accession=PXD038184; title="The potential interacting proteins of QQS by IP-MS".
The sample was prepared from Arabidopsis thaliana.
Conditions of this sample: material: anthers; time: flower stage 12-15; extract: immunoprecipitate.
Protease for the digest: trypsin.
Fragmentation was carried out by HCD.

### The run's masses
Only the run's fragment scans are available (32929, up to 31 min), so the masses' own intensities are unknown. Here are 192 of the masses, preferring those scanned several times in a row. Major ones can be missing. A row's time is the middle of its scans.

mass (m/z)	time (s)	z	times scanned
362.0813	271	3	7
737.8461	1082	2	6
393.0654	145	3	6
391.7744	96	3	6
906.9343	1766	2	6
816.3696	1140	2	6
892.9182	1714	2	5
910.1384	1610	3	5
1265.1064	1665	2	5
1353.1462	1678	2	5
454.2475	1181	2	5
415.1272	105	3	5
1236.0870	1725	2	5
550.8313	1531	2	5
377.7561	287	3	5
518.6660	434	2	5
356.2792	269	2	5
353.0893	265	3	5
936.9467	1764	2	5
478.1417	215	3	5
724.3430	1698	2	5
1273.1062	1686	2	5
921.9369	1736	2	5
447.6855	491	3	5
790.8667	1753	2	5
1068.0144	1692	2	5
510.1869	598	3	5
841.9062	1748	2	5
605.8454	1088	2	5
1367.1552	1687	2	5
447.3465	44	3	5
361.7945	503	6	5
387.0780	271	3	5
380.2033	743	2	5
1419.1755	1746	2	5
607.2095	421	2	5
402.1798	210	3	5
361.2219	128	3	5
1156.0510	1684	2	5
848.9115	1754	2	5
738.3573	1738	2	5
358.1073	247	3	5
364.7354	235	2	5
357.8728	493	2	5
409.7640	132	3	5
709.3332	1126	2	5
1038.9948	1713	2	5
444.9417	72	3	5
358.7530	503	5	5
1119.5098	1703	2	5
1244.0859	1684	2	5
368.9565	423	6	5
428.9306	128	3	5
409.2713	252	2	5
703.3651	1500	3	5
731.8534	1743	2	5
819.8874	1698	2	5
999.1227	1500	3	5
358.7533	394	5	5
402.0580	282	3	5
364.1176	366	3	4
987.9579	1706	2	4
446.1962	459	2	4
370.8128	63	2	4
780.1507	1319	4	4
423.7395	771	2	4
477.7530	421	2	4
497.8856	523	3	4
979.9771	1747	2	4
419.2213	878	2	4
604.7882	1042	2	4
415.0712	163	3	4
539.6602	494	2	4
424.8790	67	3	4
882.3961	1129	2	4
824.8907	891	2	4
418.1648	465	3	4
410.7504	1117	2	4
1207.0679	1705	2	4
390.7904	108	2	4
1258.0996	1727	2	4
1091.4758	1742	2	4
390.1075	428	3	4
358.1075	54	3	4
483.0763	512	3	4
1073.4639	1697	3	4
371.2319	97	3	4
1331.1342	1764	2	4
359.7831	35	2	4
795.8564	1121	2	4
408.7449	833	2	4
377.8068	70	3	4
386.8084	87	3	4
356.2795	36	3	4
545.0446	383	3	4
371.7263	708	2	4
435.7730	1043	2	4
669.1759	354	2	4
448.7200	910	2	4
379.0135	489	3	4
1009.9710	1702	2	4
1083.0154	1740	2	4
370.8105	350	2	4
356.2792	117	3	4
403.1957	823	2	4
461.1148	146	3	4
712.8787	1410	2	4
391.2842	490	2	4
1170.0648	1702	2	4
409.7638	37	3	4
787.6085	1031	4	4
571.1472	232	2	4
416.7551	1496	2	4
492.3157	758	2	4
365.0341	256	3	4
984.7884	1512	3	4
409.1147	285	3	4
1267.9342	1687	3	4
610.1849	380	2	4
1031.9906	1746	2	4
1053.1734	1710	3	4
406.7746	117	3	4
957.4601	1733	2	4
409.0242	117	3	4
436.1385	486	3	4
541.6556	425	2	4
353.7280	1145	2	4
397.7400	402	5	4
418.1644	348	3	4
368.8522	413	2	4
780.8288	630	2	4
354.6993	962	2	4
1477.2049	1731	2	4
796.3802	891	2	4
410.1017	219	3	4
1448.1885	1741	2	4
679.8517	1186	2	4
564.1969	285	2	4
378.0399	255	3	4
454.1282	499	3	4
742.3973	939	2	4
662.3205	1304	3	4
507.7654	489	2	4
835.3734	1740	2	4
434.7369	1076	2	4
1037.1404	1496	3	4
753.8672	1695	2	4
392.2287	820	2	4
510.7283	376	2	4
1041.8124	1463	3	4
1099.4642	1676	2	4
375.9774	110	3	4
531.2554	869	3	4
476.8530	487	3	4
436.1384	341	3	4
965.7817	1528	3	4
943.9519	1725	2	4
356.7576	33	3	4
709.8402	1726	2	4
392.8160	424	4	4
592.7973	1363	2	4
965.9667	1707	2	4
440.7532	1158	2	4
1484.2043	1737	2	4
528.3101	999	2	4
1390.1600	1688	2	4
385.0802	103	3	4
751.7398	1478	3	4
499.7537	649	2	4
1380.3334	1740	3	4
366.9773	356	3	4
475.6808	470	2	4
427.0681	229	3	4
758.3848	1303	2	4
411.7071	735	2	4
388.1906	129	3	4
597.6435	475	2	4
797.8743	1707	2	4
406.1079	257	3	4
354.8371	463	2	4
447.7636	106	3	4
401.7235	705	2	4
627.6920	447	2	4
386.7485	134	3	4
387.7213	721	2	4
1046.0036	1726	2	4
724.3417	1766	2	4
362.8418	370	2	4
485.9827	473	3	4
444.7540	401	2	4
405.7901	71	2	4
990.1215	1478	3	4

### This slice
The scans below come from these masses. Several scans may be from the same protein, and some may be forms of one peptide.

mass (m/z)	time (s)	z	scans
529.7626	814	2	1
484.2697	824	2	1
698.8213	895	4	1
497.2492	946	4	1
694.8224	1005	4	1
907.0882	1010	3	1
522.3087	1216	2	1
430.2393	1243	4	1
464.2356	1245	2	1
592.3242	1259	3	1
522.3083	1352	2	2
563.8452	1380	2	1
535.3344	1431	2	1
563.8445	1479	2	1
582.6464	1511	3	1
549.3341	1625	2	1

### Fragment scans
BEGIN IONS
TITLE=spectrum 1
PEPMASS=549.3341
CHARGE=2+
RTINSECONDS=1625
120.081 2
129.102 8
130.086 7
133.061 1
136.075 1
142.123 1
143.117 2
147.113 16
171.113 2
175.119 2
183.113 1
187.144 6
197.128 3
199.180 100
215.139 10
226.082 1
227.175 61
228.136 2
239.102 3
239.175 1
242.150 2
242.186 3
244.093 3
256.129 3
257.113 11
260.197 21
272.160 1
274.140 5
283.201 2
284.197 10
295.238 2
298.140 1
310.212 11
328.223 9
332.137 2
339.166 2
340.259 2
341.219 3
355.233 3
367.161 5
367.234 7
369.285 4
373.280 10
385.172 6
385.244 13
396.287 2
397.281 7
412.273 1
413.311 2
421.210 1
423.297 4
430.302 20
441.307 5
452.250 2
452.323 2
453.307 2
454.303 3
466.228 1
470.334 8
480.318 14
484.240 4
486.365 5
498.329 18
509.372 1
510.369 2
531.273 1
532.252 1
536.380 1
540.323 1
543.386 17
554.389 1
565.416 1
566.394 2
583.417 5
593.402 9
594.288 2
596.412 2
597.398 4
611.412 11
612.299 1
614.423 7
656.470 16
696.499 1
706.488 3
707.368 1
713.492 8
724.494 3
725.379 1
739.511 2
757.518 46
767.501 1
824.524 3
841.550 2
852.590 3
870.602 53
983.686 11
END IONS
Interpretation: [Formyl]-LDQVQLLLK
Confidence: 0.80
Fragment annotation: 147.113: y1 +K; 260.197: y2 +L; 373.280: y3 +L; 486.365: y4 +L; 614.423: y5 +Q; 713.492: y6 +V; 841.550: y7 +Q; 257.113: b2 +[Formyl]-LD; 385.172: b3 +Q; 484.240: b4 +V; 612.299: b5 +Q; 725.379: b6 +L; 129.102: y1-H2O; 130.086: y1-NH3; 242.186: y2-H2O; 597.398: y5-NH3; 824.524: y7-NH3; 239.102: b2-H2O; 367.161: b3-H2O; 466.228: b4-H2O; 594.288: b5-H2O; 707.368: b6-H2O; 540.323: precursor-H2O^2

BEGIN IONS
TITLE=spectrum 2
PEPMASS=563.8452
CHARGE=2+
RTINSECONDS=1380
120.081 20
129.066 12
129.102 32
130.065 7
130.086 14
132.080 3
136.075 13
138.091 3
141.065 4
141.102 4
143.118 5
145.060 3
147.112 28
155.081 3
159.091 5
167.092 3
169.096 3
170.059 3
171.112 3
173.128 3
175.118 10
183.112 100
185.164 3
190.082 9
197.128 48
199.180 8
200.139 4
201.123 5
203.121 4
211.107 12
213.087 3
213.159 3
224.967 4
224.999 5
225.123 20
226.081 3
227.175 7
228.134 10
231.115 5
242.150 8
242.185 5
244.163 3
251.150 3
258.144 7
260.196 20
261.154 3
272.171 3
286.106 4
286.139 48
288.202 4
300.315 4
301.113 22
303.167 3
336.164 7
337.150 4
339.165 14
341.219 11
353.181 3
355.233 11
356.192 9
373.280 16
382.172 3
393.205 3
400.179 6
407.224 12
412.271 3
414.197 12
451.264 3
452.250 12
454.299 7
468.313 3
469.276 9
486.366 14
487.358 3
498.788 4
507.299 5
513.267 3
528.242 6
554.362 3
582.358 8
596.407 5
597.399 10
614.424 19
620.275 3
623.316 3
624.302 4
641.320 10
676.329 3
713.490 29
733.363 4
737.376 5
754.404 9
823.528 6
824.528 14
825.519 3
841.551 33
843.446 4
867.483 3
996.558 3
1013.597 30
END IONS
Interpretation: LD[Carbamidomethyl]QVQLLLK
Confidence: 0.70
Fragment annotation: 147.112: y1 +K; 260.196: y2 +L; 373.280: y3 +L; 486.366: y4 +L; 614.424: y5 +Q; 713.490: y6 +V; 841.551: y7 +Q; 1013.597: y8 +D[Carbamidomethyl]; 507.299: y8^2; 286.139: b2 +LD[Carbamidomethyl]; 414.197: b3 +Q; 513.267: b4 +V; 641.320: b5 +Q; 754.404: b6 +L; 867.483: b7 +L; 129.102: y1-H2O; 130.086: y1-NH3; 242.185: y2-H2O; 597.399: y5-NH3; 824.528: y7-NH3; 996.558: y8-NH3; 498.788: y8-NH3^2; 623.316: b5-H2O; 624.302: b5-NH3; 737.376: b6-NH3; 258.144: a2; 341.219: int VQL; 355.233: int QLL; 356.192: int QVQ; 400.179: int D[Carbamidomethyl]QV; 454.299: int VQLL; 468.313: int QLLL; 469.276: int QVQL; 528.242: int D[Carbamidomethyl]QVQ

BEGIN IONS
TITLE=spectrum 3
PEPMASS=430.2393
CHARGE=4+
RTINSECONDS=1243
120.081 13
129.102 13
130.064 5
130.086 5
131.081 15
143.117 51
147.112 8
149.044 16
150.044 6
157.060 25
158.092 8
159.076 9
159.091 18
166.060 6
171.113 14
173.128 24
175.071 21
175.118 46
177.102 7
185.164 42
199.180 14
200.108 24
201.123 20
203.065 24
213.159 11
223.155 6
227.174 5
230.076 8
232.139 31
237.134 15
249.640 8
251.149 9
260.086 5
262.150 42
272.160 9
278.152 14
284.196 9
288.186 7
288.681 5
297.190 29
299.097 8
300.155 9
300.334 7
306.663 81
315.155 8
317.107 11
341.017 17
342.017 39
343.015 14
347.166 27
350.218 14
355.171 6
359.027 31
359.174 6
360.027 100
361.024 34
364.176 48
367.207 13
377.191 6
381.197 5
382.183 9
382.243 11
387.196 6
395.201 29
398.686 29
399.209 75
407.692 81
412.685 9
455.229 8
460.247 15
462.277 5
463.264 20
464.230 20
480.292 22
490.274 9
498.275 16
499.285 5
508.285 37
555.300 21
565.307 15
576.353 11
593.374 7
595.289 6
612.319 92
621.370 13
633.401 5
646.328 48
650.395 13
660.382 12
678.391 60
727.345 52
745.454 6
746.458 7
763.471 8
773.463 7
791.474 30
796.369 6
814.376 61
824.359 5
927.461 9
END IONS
Interpretation: GTVHLIGLLSDGGVHSR
Confidence: 0.99
Fragment annotation: 175.118: y1 +R; 262.150: y2 +S; 399.209: y3 +H; 200.108: y3^2; 498.275: y4 +V; 249.640: y4^2; 555.300: y5 +G; 278.152: y5^2; 612.319: y6 +G; 306.663: y6^2; 727.345: y7 +D; 364.176: y7^2; 814.376: y8 +S; 407.692: y8^2; 927.461: y9 +L; 464.230: y9^2; 159.076: b2 +GT; 395.201: b4 +VH; 508.285: b5 +L; 621.370: b6 +I; 678.391: b7 +G; 791.474: b8 +L; 158.092: y1-NH3; 381.197: y3-H2O; 382.183: y3-NH3; 595.289: y6-NH3; 355.171: y7-H2O^2; 796.369: y8-H2O; 398.686: y8-H2O^2; 455.229: y9-H2O^2; 377.191: b4-H2O; 490.274: b5-H2O; 773.463: b8-H2O; 131.081: a2; 367.207: a4; 480.292: a5; 593.374: a6; 650.395: a7; 143.117: int IG-CO; 171.113: int IG; 173.128: int TV-CO; 175.071: int SD-CO; 199.180: int LI-CO; 201.123: int TV; 203.065: int SD; 223.155: int HL-CO; 227.174: int LI; 230.076: int DGG; 237.134: int VH; 251.149: int HL; 260.086: int SDG; 284.196: int LIG; 317.107: int SDGG; 350.218: int VHL

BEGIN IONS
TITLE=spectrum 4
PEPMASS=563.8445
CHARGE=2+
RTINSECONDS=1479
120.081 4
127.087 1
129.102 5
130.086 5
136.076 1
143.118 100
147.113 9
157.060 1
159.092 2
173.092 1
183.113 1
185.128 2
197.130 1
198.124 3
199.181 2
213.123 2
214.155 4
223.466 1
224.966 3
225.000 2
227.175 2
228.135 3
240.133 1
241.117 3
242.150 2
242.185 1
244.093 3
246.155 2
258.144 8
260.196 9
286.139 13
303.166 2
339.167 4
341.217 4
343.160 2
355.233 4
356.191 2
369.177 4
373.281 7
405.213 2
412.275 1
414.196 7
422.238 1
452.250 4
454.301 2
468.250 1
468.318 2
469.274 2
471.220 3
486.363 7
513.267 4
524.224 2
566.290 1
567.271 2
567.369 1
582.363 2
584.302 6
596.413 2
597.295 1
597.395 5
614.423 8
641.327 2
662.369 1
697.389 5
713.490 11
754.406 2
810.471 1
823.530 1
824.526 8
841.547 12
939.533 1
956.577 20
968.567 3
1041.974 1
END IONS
Interpretation: [Carbamidomethyl]-LDQVQLLLK
Confidence: 0.85
Fragment annotation: 147.113: y1 +K; 260.196: y2 +L; 373.281: y3 +L; 486.363: y4 +L; 614.423: y5 +Q; 713.490: y6 +V; 841.547: y7 +Q; 956.577: y8 +D; 286.139: b2 +[Carbamidomethyl]-LD; 414.196: b3 +Q; 513.267: b4 +V; 641.327: b5 +Q; 754.406: b6 +L; 129.102: y1-H2O; 130.086: y1-NH3; 242.185: y2-H2O; 597.395: y5-NH3; 824.526: y7-NH3; 143.118: a1; 258.144: a2; 199.181: int LL-CO; 214.155: int QL-CO; 227.175: int LL; 228.135: int QV; 242.150: int QL; 244.093: int DQ; 341.217: int VQL; 343.160: int DQV; 355.233: int QLL; 356.191: int QVQ; 454.301: int VQLL; 468.318: int QLLL; 469.274: int QVQL; 471.220: int DQVQ

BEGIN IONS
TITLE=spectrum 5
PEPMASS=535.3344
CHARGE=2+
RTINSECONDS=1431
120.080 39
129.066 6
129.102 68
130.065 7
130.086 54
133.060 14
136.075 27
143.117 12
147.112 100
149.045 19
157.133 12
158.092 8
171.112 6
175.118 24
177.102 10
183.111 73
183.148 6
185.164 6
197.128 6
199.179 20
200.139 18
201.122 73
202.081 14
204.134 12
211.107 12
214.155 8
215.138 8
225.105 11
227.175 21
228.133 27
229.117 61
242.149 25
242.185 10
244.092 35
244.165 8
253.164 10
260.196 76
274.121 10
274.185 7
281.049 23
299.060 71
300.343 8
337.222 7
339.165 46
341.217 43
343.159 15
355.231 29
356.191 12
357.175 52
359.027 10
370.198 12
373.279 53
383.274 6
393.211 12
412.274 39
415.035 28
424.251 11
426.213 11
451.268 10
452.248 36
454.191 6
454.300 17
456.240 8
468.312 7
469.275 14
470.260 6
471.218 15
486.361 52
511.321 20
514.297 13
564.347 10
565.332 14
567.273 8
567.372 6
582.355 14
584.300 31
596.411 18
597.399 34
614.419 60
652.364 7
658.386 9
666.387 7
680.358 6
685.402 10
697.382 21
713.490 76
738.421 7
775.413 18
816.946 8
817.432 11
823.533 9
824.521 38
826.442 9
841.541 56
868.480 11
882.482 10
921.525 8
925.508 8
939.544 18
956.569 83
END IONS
Against scan 4, the neutral mass is about 57.02 Da lighter. The peaks in common include scan 4's y1, y2, y3, y4, y5, y6, y7 and y8. Moved by the same mass: that scan's b2 to 229.117, b3 to 357.175, b4 to 456.240, b5 to 584.300, b6 to 697.382.
Interpretation: LDQVQLLLK
Confidence: 0.99
Fragment annotation: 147.112: y1 +K; 260.196: y2 +L; 373.279: y3 +L; 486.361: y4 +L; 614.419: y5 +Q; 713.490: y6 +V; 841.541: y7 +Q; 956.569: y8 +D; 229.117: b2 +LD; 357.175: b3 +Q; 456.240: b4 +V; 584.300: b5 +Q; 697.382: b6 +L; 129.102: y1-H2O; 130.086: y1-NH3; 242.185: y2-H2O; 597.399: y5-NH3; 824.521: y7-NH3; 939.544: y8-NH3; 211.107: b2-H2O; 339.165: b3-H2O; 567.273: b5-NH3; 680.358: b6-NH3; 201.122: a2; 199.179: int LL-CO; 200.139: int QV-CO; 214.155: int QL-CO; 227.175: int LL; 228.133: int QV; 242.149: int QL; 244.092: int DQ; 341.217: int VQL; 343.159: int DQV; 355.231: int QLL; 356.191: int QVQ; 454.300: int VQLL; 468.312: int QLLL; 469.275: int QVQL; 471.218: int DQVQ

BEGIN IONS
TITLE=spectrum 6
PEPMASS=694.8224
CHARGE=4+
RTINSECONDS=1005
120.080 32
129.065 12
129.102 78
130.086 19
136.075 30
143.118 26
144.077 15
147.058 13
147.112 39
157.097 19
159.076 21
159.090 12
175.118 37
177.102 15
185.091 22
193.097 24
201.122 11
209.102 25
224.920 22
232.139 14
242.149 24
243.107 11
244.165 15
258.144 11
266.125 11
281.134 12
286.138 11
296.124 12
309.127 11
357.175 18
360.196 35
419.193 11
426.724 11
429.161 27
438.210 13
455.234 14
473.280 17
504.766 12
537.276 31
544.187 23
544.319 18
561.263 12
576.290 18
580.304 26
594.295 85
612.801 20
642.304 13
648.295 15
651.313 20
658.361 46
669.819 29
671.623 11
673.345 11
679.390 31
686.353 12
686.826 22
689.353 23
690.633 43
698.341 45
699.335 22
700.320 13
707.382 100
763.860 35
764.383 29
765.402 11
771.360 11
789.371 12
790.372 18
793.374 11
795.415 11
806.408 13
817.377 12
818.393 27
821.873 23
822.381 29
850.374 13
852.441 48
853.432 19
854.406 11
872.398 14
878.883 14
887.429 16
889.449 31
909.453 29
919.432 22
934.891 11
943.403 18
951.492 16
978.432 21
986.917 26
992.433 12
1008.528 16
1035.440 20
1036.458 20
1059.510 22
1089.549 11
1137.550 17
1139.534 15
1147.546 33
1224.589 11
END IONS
Interpretation: AHGTAVGLPSEDDMGNSEVGH[Carbamidomethyl]NALGAGR
Confidence: 0.85
Fragment annotation: 175.118: y1 +R; 232.139: y2 +G; 360.196: y4 +GA; 473.280: y5 +L; 544.319: y6 +A; 658.361: y7 +N; 852.441: y8 +H[Carbamidomethyl]; 426.724: y8^2; 909.453: y9 +G; 455.234: y9^2; 1008.528: y10 +V; 504.766: y10^2; 1224.589: y12 +SE; 612.801: y12^2; 669.819: y13^2 +N; 698.341: y14^2 +G; 763.860: y15^2 +M; 878.883: y17^2 +DD; 943.403: y18^2 +E; 986.917: y19^2 +S; 1035.440: y20^2 +P; 690.633: y20^3; 209.102: b2 +AH; 266.125: b3 +G; 438.210: b5 +TA; 537.276: b6 +V; 594.295: b7 +G; 707.382: b8 +L; 934.891: y18-NH3^2; 576.290: b7-H2O; 679.390: a8; 242.149: int ALG; 286.138: int EVG; 429.161: int PSED; 544.187: int PSEDD

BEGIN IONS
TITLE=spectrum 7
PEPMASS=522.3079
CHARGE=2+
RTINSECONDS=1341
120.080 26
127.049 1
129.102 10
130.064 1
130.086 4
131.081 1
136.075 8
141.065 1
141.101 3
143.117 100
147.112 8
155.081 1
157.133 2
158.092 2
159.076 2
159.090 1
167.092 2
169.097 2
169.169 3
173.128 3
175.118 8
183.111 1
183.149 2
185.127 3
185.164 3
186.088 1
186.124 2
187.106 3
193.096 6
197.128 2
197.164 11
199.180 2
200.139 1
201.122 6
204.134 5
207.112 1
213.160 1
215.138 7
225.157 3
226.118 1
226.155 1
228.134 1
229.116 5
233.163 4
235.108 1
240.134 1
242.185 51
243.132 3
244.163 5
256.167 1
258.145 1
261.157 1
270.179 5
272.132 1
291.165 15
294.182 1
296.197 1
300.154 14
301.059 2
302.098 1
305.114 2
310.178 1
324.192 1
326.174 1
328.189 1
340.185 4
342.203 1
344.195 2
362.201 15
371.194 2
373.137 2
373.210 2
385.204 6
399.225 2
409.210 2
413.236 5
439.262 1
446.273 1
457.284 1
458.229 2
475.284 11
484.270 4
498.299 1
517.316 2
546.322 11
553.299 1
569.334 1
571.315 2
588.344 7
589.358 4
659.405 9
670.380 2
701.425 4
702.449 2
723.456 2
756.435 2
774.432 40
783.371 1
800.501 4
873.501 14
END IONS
Interpretation: [Carbamidomethyl]-LVDLALASGK
Confidence: 0.85
Fragment annotation: 147.112: y1 +K; 204.134: y2 +G; 291.165: y3 +S; 362.201: y4 +A; 475.284: y5 +L; 546.322: y6 +A; 659.405: y7 +L; 774.432: y8 +D; 873.501: y9 +V; 270.179: b2 +[Carbamidomethyl]-LV; 385.204: b3 +D; 569.334: b5 +LA; 129.102: y1-H2O; 130.086: y1-NH3; 186.124: y2-H2O; 187.106: y2-NH3; 344.195: y4-H2O; 143.117: a1; 242.185: a2; 131.081: int AS-CO; 141.065: int AS-H2O; 157.133: int LA-CO; 159.076: int AS; 185.127: int LA; 201.122: int DL-CO; 229.116: int DL; 256.167: int ALA; 300.154: int DLA; 413.236: int DLAL

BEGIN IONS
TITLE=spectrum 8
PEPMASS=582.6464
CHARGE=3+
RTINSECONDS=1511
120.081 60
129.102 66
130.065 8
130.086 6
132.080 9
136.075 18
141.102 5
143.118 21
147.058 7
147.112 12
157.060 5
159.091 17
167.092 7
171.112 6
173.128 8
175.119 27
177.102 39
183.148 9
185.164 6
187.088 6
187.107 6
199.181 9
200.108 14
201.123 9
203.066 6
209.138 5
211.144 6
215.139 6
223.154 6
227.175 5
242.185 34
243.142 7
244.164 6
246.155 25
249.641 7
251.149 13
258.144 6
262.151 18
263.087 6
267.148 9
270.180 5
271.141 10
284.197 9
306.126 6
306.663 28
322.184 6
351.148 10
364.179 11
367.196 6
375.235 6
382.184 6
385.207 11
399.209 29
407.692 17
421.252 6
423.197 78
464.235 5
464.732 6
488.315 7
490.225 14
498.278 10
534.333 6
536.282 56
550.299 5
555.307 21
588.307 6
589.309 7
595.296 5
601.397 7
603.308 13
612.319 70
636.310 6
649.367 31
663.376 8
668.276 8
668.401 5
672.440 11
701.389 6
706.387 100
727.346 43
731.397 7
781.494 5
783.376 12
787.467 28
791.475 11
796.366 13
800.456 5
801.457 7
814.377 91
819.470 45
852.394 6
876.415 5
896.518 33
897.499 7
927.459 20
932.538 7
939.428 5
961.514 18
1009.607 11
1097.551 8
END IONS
Against scan 3, the neutral mass is about 27.99 Da heavier. Recurring here: that scan's y6, y6^2, y7, y7^2, y8, y8^2, y9 and y9^2. Moved by the same mass: that scan's b4 to 423.197, b5 to 536.282, b6 to 649.367, b7 to 706.387, b8 to 819.470.
Interpretation: [Formyl]-GTVHLIGLLSDGGVHSR
Confidence: 0.85
Fragment annotation: 175.119: y1 +R; 262.151: y2 +S; 399.209: y3 +H; 200.108: y3^2; 498.278: y4 +V; 249.641: y4^2; 612.319: y6 +GG; 306.663: y6^2; 727.346: y7 +D; 364.179: y7^2; 814.377: y8 +S; 407.692: y8^2; 927.459: y9 +L; 464.235: y9^2; 423.197: b4; 536.282: b5 +L; 649.367: b6 +I; 706.387: b7 +G; 819.470: b8 +L; 382.184: y3-NH3; 595.296: y6-NH3; 796.366: y8-H2O; 801.457: b8-H2O; 258.144: a3; 791.475: a8; 143.118: int IG-CO; 171.112: int IG; 173.128: int TV-CO; 199.181: int LI-CO; 201.123: int TV; 203.066: int SD; 223.154: int HL-CO; 227.175: int LI; 251.149: int HL; 284.197: int LIG; 421.252: int HLIG

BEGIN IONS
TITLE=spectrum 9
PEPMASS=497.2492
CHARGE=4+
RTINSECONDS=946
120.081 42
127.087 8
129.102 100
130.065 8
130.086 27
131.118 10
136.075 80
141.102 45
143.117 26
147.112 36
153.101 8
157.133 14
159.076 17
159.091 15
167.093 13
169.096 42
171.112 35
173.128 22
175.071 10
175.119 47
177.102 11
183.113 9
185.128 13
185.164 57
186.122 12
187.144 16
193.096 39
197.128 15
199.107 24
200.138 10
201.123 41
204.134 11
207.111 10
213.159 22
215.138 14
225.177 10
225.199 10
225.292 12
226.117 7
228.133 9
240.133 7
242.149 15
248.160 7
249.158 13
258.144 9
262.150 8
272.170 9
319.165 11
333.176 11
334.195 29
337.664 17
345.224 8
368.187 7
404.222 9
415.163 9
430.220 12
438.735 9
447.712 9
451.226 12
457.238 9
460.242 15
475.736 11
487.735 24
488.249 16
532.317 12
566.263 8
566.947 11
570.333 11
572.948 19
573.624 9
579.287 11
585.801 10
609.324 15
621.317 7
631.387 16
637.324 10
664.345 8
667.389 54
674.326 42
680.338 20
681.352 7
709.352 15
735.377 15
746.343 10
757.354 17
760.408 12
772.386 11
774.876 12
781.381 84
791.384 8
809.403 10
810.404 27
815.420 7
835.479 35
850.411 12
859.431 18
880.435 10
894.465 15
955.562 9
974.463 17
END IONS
Interpretation: APTPAMDSLKDGKPDTWR
Confidence: 0.99
Fragment annotation: 175.119: y1 +R; 674.326: y5; 337.664: y5^2; 859.431: y7 +GK; 430.220: y7^2; 974.463: y8 +D; 487.735: y8^2; 368.187: y9^3 +K; 709.352: y12^2 +DSL; 774.876: y13^2 +M; 810.404: y14^2 +A; 572.948: y15^3 +P; 169.096: b2 +AP; 850.411: y15-NH3^2; 141.102: a2; 242.149: a3; 415.163: int PAMD; 159.091: immonium W

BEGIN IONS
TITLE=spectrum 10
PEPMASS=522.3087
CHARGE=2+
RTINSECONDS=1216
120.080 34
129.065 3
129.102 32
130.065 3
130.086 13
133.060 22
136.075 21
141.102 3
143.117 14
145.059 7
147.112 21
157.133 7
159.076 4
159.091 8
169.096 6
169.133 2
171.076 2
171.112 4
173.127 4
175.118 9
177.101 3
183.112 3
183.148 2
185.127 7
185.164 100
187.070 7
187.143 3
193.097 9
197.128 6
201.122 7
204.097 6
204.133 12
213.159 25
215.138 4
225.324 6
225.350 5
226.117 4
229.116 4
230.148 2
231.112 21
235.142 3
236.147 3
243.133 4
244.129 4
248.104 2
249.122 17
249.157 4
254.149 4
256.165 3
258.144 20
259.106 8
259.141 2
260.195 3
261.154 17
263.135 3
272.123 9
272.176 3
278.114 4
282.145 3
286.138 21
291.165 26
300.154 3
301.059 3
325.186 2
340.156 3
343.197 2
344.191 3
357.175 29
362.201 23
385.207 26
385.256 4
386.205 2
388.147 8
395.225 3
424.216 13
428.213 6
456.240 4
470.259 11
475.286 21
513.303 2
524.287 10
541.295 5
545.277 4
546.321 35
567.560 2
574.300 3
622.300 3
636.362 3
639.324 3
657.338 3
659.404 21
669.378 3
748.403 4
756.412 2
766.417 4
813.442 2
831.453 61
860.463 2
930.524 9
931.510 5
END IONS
Same precursor as scan 7, but 2 min earlier. A modification may sit on another residue here, which would move the fragments between the two sites. Recurring here: scan 7's b3, y1, y2, y3, y4, y5, y6 and y7.
Interpretation: LVD[Carbamidomethyl]LALASGK
Confidence: 0.90
Fragment annotation: 147.112: y1 +K; 204.133: y2 +G; 291.165: y3 +S; 362.201: y4 +A; 475.286: y5 +L; 546.321: y6 +A; 659.404: y7 +L; 831.453: y8 +D[Carbamidomethyl]; 930.524: y9 +V; 213.159: b2 +LV; 385.207: b3 +D[Carbamidomethyl]; 129.102: y1-H2O; 130.086: y1-NH3; 344.191: y4-H2O; 813.442: y8-H2O; 185.164: a2; 513.303: precursor-H2O^2; 145.059: int SG; 157.133: int LA-CO; 159.076: int AS; 185.127: int LA; 244.129: int VD[Carbamidomethyl]-CO; 256.165: int ALA; 258.144: int D[Carbamidomethyl]L-CO; 272.123: int VD[Carbamidomethyl]; 286.138: int D[Carbamidomethyl]L; 343.197: int ALAS; 357.175: int D[Carbamidomethyl]LA; 456.240: int VD[Carbamidomethyl]LA; 470.259: int D[Carbamidomethyl]LAL

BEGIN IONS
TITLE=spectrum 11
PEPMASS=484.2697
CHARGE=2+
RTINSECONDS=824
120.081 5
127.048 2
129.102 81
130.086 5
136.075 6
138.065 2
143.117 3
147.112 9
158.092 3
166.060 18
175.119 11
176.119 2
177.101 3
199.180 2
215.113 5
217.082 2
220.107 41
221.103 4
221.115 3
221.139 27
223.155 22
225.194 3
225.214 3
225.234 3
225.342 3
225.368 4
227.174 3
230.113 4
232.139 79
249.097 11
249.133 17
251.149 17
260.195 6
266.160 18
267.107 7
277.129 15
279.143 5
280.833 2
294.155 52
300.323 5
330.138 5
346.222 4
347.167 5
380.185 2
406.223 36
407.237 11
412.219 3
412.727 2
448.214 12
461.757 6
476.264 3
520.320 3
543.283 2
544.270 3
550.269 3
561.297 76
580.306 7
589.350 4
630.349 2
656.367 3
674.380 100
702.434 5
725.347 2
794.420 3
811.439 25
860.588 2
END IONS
Interpretation: [Carbamidomethyl]-VHILTDGR
Confidence: 0.85
Fragment annotation: 175.119: y1 +R; 232.139: y2 +G; 347.167: y3 +D; 448.214: y4 +T; 561.297: y5 +L; 674.380: y6 +I; 811.439: y7 +H; 406.223: y7^2; 294.155: b2 +[Carbamidomethyl]-VH; 407.237: b3 +I; 520.320: b4 +L; 158.092: y1-NH3; 215.113: y2-NH3; 330.138: y3-NH3; 543.283: y5-H2O; 544.270: y5-NH3; 656.367: y6-H2O; 794.420: y7-NH3; 129.102: a1; 266.160: a2; 199.180: int IL-CO; 217.082: int TD; 223.155: int HI-CO; 227.174: int IL; 251.149: int HI

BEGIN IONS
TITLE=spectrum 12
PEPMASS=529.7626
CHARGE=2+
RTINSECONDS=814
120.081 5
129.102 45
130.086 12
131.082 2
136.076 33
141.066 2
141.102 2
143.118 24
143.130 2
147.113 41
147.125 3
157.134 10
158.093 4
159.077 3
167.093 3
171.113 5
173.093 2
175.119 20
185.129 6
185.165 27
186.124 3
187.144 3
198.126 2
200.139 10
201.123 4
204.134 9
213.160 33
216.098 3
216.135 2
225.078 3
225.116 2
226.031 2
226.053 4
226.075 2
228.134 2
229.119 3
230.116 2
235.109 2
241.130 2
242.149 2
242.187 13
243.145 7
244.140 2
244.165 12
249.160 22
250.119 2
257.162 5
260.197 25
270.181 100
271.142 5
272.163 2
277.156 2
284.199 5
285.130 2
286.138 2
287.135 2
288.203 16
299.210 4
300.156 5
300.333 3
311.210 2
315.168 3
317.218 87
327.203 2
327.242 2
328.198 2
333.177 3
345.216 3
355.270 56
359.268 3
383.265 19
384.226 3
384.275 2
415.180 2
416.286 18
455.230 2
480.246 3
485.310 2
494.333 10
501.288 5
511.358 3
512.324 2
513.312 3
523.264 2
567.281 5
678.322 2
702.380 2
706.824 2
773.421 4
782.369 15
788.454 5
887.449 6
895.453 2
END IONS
Interpretation: YISQSFE[Carbamidomethyl]K
Confidence: 0.75
Fragment annotation: 147.113: y1 +K; 333.177: y2 +E[Carbamidomethyl]; 480.246: y3 +F; 567.281: y4 +S; 782.369: y6 +SQ; 895.453: y7 +I; 277.156: b2 +YI; 129.102: y1-H2O; 130.086: y1-NH3; 315.168: y2-H2O; 249.160: a2; 120.081: immonium F; 136.076: immonium Y

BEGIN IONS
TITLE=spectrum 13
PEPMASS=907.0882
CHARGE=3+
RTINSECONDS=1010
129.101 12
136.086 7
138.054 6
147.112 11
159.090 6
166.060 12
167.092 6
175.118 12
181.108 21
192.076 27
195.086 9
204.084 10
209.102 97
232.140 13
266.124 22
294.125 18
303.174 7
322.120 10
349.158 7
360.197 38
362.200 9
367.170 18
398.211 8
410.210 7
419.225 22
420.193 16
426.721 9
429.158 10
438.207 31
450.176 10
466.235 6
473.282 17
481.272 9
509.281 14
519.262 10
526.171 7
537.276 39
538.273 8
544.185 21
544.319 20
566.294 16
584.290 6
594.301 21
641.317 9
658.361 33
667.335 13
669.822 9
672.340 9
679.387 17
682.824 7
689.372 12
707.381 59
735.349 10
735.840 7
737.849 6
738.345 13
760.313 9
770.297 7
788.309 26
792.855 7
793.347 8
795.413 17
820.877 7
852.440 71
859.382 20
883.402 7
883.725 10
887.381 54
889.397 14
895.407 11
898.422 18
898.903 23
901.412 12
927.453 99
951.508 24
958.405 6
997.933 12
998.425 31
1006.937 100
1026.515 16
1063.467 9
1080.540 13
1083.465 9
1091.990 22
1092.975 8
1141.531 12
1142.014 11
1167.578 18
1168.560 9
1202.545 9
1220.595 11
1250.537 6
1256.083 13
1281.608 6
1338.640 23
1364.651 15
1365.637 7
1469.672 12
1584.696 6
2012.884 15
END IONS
Compared with scan 6, the neutral mass is about 57.02 Da lighter. Recurring here: that scan's b7, b8, y1, y2, y4, y5, y6 and y7. Shifted by that mass, divided by the ion's charge: that scan's y8 to 795.413, y8^2 to 398.211, y9 to 852.440, y9^2 to 426.721, y10 to 951.508.
Interpretation: AHGTAVGLPSEDDMGNSEVGHNALGAGR
Confidence: 0.99
Fragment annotation: 175.118: y1 +R; 232.140: y2 +G; 303.174: y3 +A; 360.197: y4 +G; 473.282: y5 +L; 544.319: y6 +A; 658.361: y7 +N; 795.413: y8 +H; 398.211: y8^2; 852.440: y9 +G; 426.721: y9^2; 951.508: y10 +V; 1080.540: y11 +E; 1167.578: y12 +S; 584.290: y12^2; 1281.608: y13 +N; 641.317: y13^2; 1338.640: y14 +G; 669.822: y14^2; 1469.672: y15 +M; 735.349: y15^2; 1584.696: y16 +D; 792.855: y16^2; 958.405: y19^2 +SED; 2012.884: y20 +P; 1006.937: y20^2; 1063.467: y21^2 +L; 1091.990: y22^2 +G; 1141.531: y23^2 +V; 1256.083: y26^2 +GTA; 883.402: y27^3 +H; 209.102: b2 +AH; 266.124: b3 +G; 367.170: b4 +T; 438.207: b5 +A; 537.276: b6 +V; 594.301: b7 +G; 707.381: b8 +L; 997.933: y20-H2O^2; 998.425: y20-NH3^2; 1083.465: y22-NH3^2; 349.158: b4-H2O; 420.193: b5-H2O; 519.262: b6-H2O; 689.372: b8-H2O; 181.108: a2; 410.210: a5; 509.281: a6; 679.387: a8; 901.412: precursor-NH3^3; 167.092: int HG-CO; 195.086: int HG; 429.158: int PSED; 544.185: int PSEDD

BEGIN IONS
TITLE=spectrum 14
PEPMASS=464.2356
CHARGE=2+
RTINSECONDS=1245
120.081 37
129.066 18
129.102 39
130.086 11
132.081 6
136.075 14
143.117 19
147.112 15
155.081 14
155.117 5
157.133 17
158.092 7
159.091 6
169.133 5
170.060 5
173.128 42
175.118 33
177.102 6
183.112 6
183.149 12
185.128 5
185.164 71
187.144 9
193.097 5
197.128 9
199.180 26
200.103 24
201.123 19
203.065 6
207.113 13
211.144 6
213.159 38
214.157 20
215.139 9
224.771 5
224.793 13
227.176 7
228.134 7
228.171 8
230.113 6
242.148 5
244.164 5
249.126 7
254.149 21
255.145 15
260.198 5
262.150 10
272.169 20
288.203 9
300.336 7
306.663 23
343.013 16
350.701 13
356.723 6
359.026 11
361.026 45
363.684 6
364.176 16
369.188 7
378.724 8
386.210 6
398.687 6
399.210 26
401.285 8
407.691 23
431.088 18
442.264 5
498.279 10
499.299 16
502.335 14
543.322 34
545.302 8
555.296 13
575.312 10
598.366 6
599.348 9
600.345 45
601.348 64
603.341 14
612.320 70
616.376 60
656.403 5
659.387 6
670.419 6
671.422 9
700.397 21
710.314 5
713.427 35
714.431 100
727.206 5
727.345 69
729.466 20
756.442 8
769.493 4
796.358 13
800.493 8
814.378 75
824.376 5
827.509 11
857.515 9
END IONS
Against scan 3, this peptide measures about 790.47 Da lighter. The peaks in common include that scan's y4, y5, y6, y6^2, y7, y7^2, y8 and y8^2.
Interpretation: LSDGGVHSR
Confidence: 0.99
Fragment annotation: 175.118: y1 +R; 262.150: y2 +S; 399.210: y3 +H; 498.279: y4 +V; 555.296: y5 +G; 612.320: y6 +G; 306.663: y6^2; 727.345: y7 +D; 364.176: y7^2; 814.378: y8 +S; 407.691: y8^2; 201.123: b2 +LS; 158.092: y1-NH3; 710.314: y7-NH3; 398.687: y8-H2O^2; 183.112: b2-H2O; 173.128: a2

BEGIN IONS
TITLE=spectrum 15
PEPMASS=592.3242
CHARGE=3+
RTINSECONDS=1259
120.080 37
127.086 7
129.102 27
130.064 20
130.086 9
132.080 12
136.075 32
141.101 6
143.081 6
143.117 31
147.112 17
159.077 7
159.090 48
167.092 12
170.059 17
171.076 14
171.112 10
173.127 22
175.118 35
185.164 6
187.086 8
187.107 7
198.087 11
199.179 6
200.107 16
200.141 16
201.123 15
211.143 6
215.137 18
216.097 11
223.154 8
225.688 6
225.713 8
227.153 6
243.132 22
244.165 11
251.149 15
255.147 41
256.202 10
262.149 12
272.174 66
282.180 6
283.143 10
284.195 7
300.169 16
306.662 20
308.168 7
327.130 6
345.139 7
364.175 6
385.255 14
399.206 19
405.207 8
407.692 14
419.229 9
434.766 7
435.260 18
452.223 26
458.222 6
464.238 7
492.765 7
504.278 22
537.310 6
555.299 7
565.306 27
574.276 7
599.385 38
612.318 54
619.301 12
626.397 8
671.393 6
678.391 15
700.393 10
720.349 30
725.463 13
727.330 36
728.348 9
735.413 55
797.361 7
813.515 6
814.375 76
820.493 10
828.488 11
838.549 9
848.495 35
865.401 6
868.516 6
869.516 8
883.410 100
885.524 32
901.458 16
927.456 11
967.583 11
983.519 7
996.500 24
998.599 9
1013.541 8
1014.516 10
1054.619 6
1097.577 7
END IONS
Compared with scan 3, the neutral mass is about 57.02 Da heavier. The peaks in common include that scan's y5, y6, y6^2, y7^2, y8, y8^2, y9 and y9^2. Shifted by that mass: that scan's b2 to 216.097, b4 to 452.223, b5 to 565.306, b6 to 678.391, b7 to 735.413.
Interpretation: [Carbamidomethyl]-GTVHLIGLLSDGGVHSR
Confidence: 0.60
Competing matches: GTVH[Carbamidomethyl]LIGLLSDGGVHSR - 0.10
Fragment annotation under the best match: 175.118: y1 +R; 262.149: y2 +S; 399.206: y3 +H; 200.107: y3^2; 555.299: y5 +GV; 612.318: y6 +G; 306.662: y6^2; 364.175: y7^2 +D; 814.375: y8 +S; 407.692: y8^2; 927.456: y9 +L; 464.238: y9^2; 1097.577: y11 +GL; 216.097: b2 +[Carbamidomethyl]-GT; 452.223: b4 +VH; 565.306: b5 +L; 678.391: b6 +I; 735.413: b7 +G; 848.495: b8 +L; 797.361: y8-NH3; 198.087: b2-H2O; 537.310: a5; 284.195: int LIG

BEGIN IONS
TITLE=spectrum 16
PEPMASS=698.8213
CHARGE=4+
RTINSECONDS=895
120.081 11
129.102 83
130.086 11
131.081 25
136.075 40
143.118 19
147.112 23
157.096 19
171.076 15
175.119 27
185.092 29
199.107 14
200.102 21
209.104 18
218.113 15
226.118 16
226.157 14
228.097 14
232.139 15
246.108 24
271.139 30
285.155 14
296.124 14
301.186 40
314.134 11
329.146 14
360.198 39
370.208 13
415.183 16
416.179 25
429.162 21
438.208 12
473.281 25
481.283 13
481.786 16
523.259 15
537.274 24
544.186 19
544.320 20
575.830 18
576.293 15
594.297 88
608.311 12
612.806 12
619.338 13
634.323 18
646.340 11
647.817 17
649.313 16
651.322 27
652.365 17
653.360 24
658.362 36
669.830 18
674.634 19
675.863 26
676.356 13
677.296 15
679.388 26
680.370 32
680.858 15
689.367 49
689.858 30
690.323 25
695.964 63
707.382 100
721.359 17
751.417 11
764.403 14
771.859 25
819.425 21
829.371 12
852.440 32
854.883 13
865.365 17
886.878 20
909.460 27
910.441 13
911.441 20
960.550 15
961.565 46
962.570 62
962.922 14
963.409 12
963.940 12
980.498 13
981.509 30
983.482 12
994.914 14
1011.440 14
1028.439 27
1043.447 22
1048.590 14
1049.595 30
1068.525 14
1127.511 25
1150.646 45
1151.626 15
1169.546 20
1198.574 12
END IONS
Against scan 6, this peptide measures about 16.00 Da heavier. Shared peaks include scan 6's y4, y5, y6, y7, y8, y9, y12^2 and y13^2. Moved by the same mass, divided by the ion's charge: that scan's y15^2 to 771.859, y17^2 to 886.878, y19^2 to 994.914, y20^2 to 1043.447, y20^3 to 695.964.
Interpretation: AHGTAVGLPSEDDM[Oxidation]GNSEVGH[Carbamidomethyl]NALGAGR
Confidence: 0.85
Fragment annotation: 175.119: y1 +R; 232.139: y2 +G; 360.198: y4 +GA; 473.281: y5 +L; 544.320: y6 +A; 658.362: y7 +N; 852.440: y8 +H[Carbamidomethyl]; 909.460: y9 +G; 612.806: y12^2 +SEV; 669.830: y13^2 +N; 771.859: y15^2 +M[Oxidation]G; 829.371: y16^2 +D; 886.878: y17^2 +D; 994.914: y19^2 +SE; 1043.447: y20^2 +P; 695.964: y20^3; 209.104: b2 +AH; 438.208: b5 +GTA; 537.274: b6 +V; 594.297: b7 +G; 707.382: b8 +L; 854.883: y17-CH4SO^2; 962.922: y19-CH4SO^2; 1011.440: y20-CH4SO^2; 576.293: b7-H2O; 689.367: b8-H2O; 679.388: a8; 296.124: int PSE-H2O; 314.134: int PSE; 429.162: int PSED; 544.186: int PSEDD

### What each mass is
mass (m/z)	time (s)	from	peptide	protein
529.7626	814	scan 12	YISQSFE[Carbamidomethyl]K (uncertain)	PGM2, if the peptide is right
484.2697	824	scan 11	[Carbamidomethyl]-VHILTDGR	PGM2 (or a close relative)
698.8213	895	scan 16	AHGTAVGLPSEDDM[Oxidation]GNSEVGH[Carbamidomethyl]NALGAGR	PGM2 (or a close relative)
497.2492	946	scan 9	APTPAMDSLKDGKPDTWR	PGM2
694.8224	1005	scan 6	AHGTAVGLPSEDDMGNSEVGH[Carbamidomethyl]NALGAGR	PGM2 (or a close relative)
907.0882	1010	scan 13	AHGTAVGLPSEDDMGNSEVGHNALGAGR	PGM2 (or a close relative)
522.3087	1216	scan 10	LVD[Carbamidomethyl]LALASGK	PGM2
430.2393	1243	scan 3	GTVHLIGLLSDGGVHSR	PGM2
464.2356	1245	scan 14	LSDGGVHSR	PGM2 (or a close relative)
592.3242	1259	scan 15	[Carbamidomethyl]-GTVHLIGLLSDGGVHSR (uncertain)	PGM2, if the peptide is right
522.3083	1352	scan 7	[Carbamidomethyl]-LVDLALASGK	PGM2
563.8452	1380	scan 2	LD[Carbamidomethyl]QVQLLLK (uncertain)	PGM2, if the peptide is right
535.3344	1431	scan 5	LDQVQLLLK	PGM2
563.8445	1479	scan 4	[Carbamidomethyl]-LDQVQLLLK	PGM2
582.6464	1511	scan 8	[Formyl]-GTVHLIGLLSDGGVHSR	PGM2
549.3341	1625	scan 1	[Formyl]-LDQVQLLLK (uncertain)	PGM2, if the peptide is right

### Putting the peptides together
- Scans 3, 4, 5, 6, 7, 8, 9, 10, 11, 13, 14 and 16: 7 peptides of Probable 2,3-bisphosphoglycerate-independent phosphoglycerate mutase 2 (PGM2, Q9M9K1). These scans cover residues 45-62, 66-93, 101-110, 127-152 and 164-171 of its 560 residues. 3 of the peptides could also come from a close relative. Scans 1, 2, 12 and 15 may belong here too.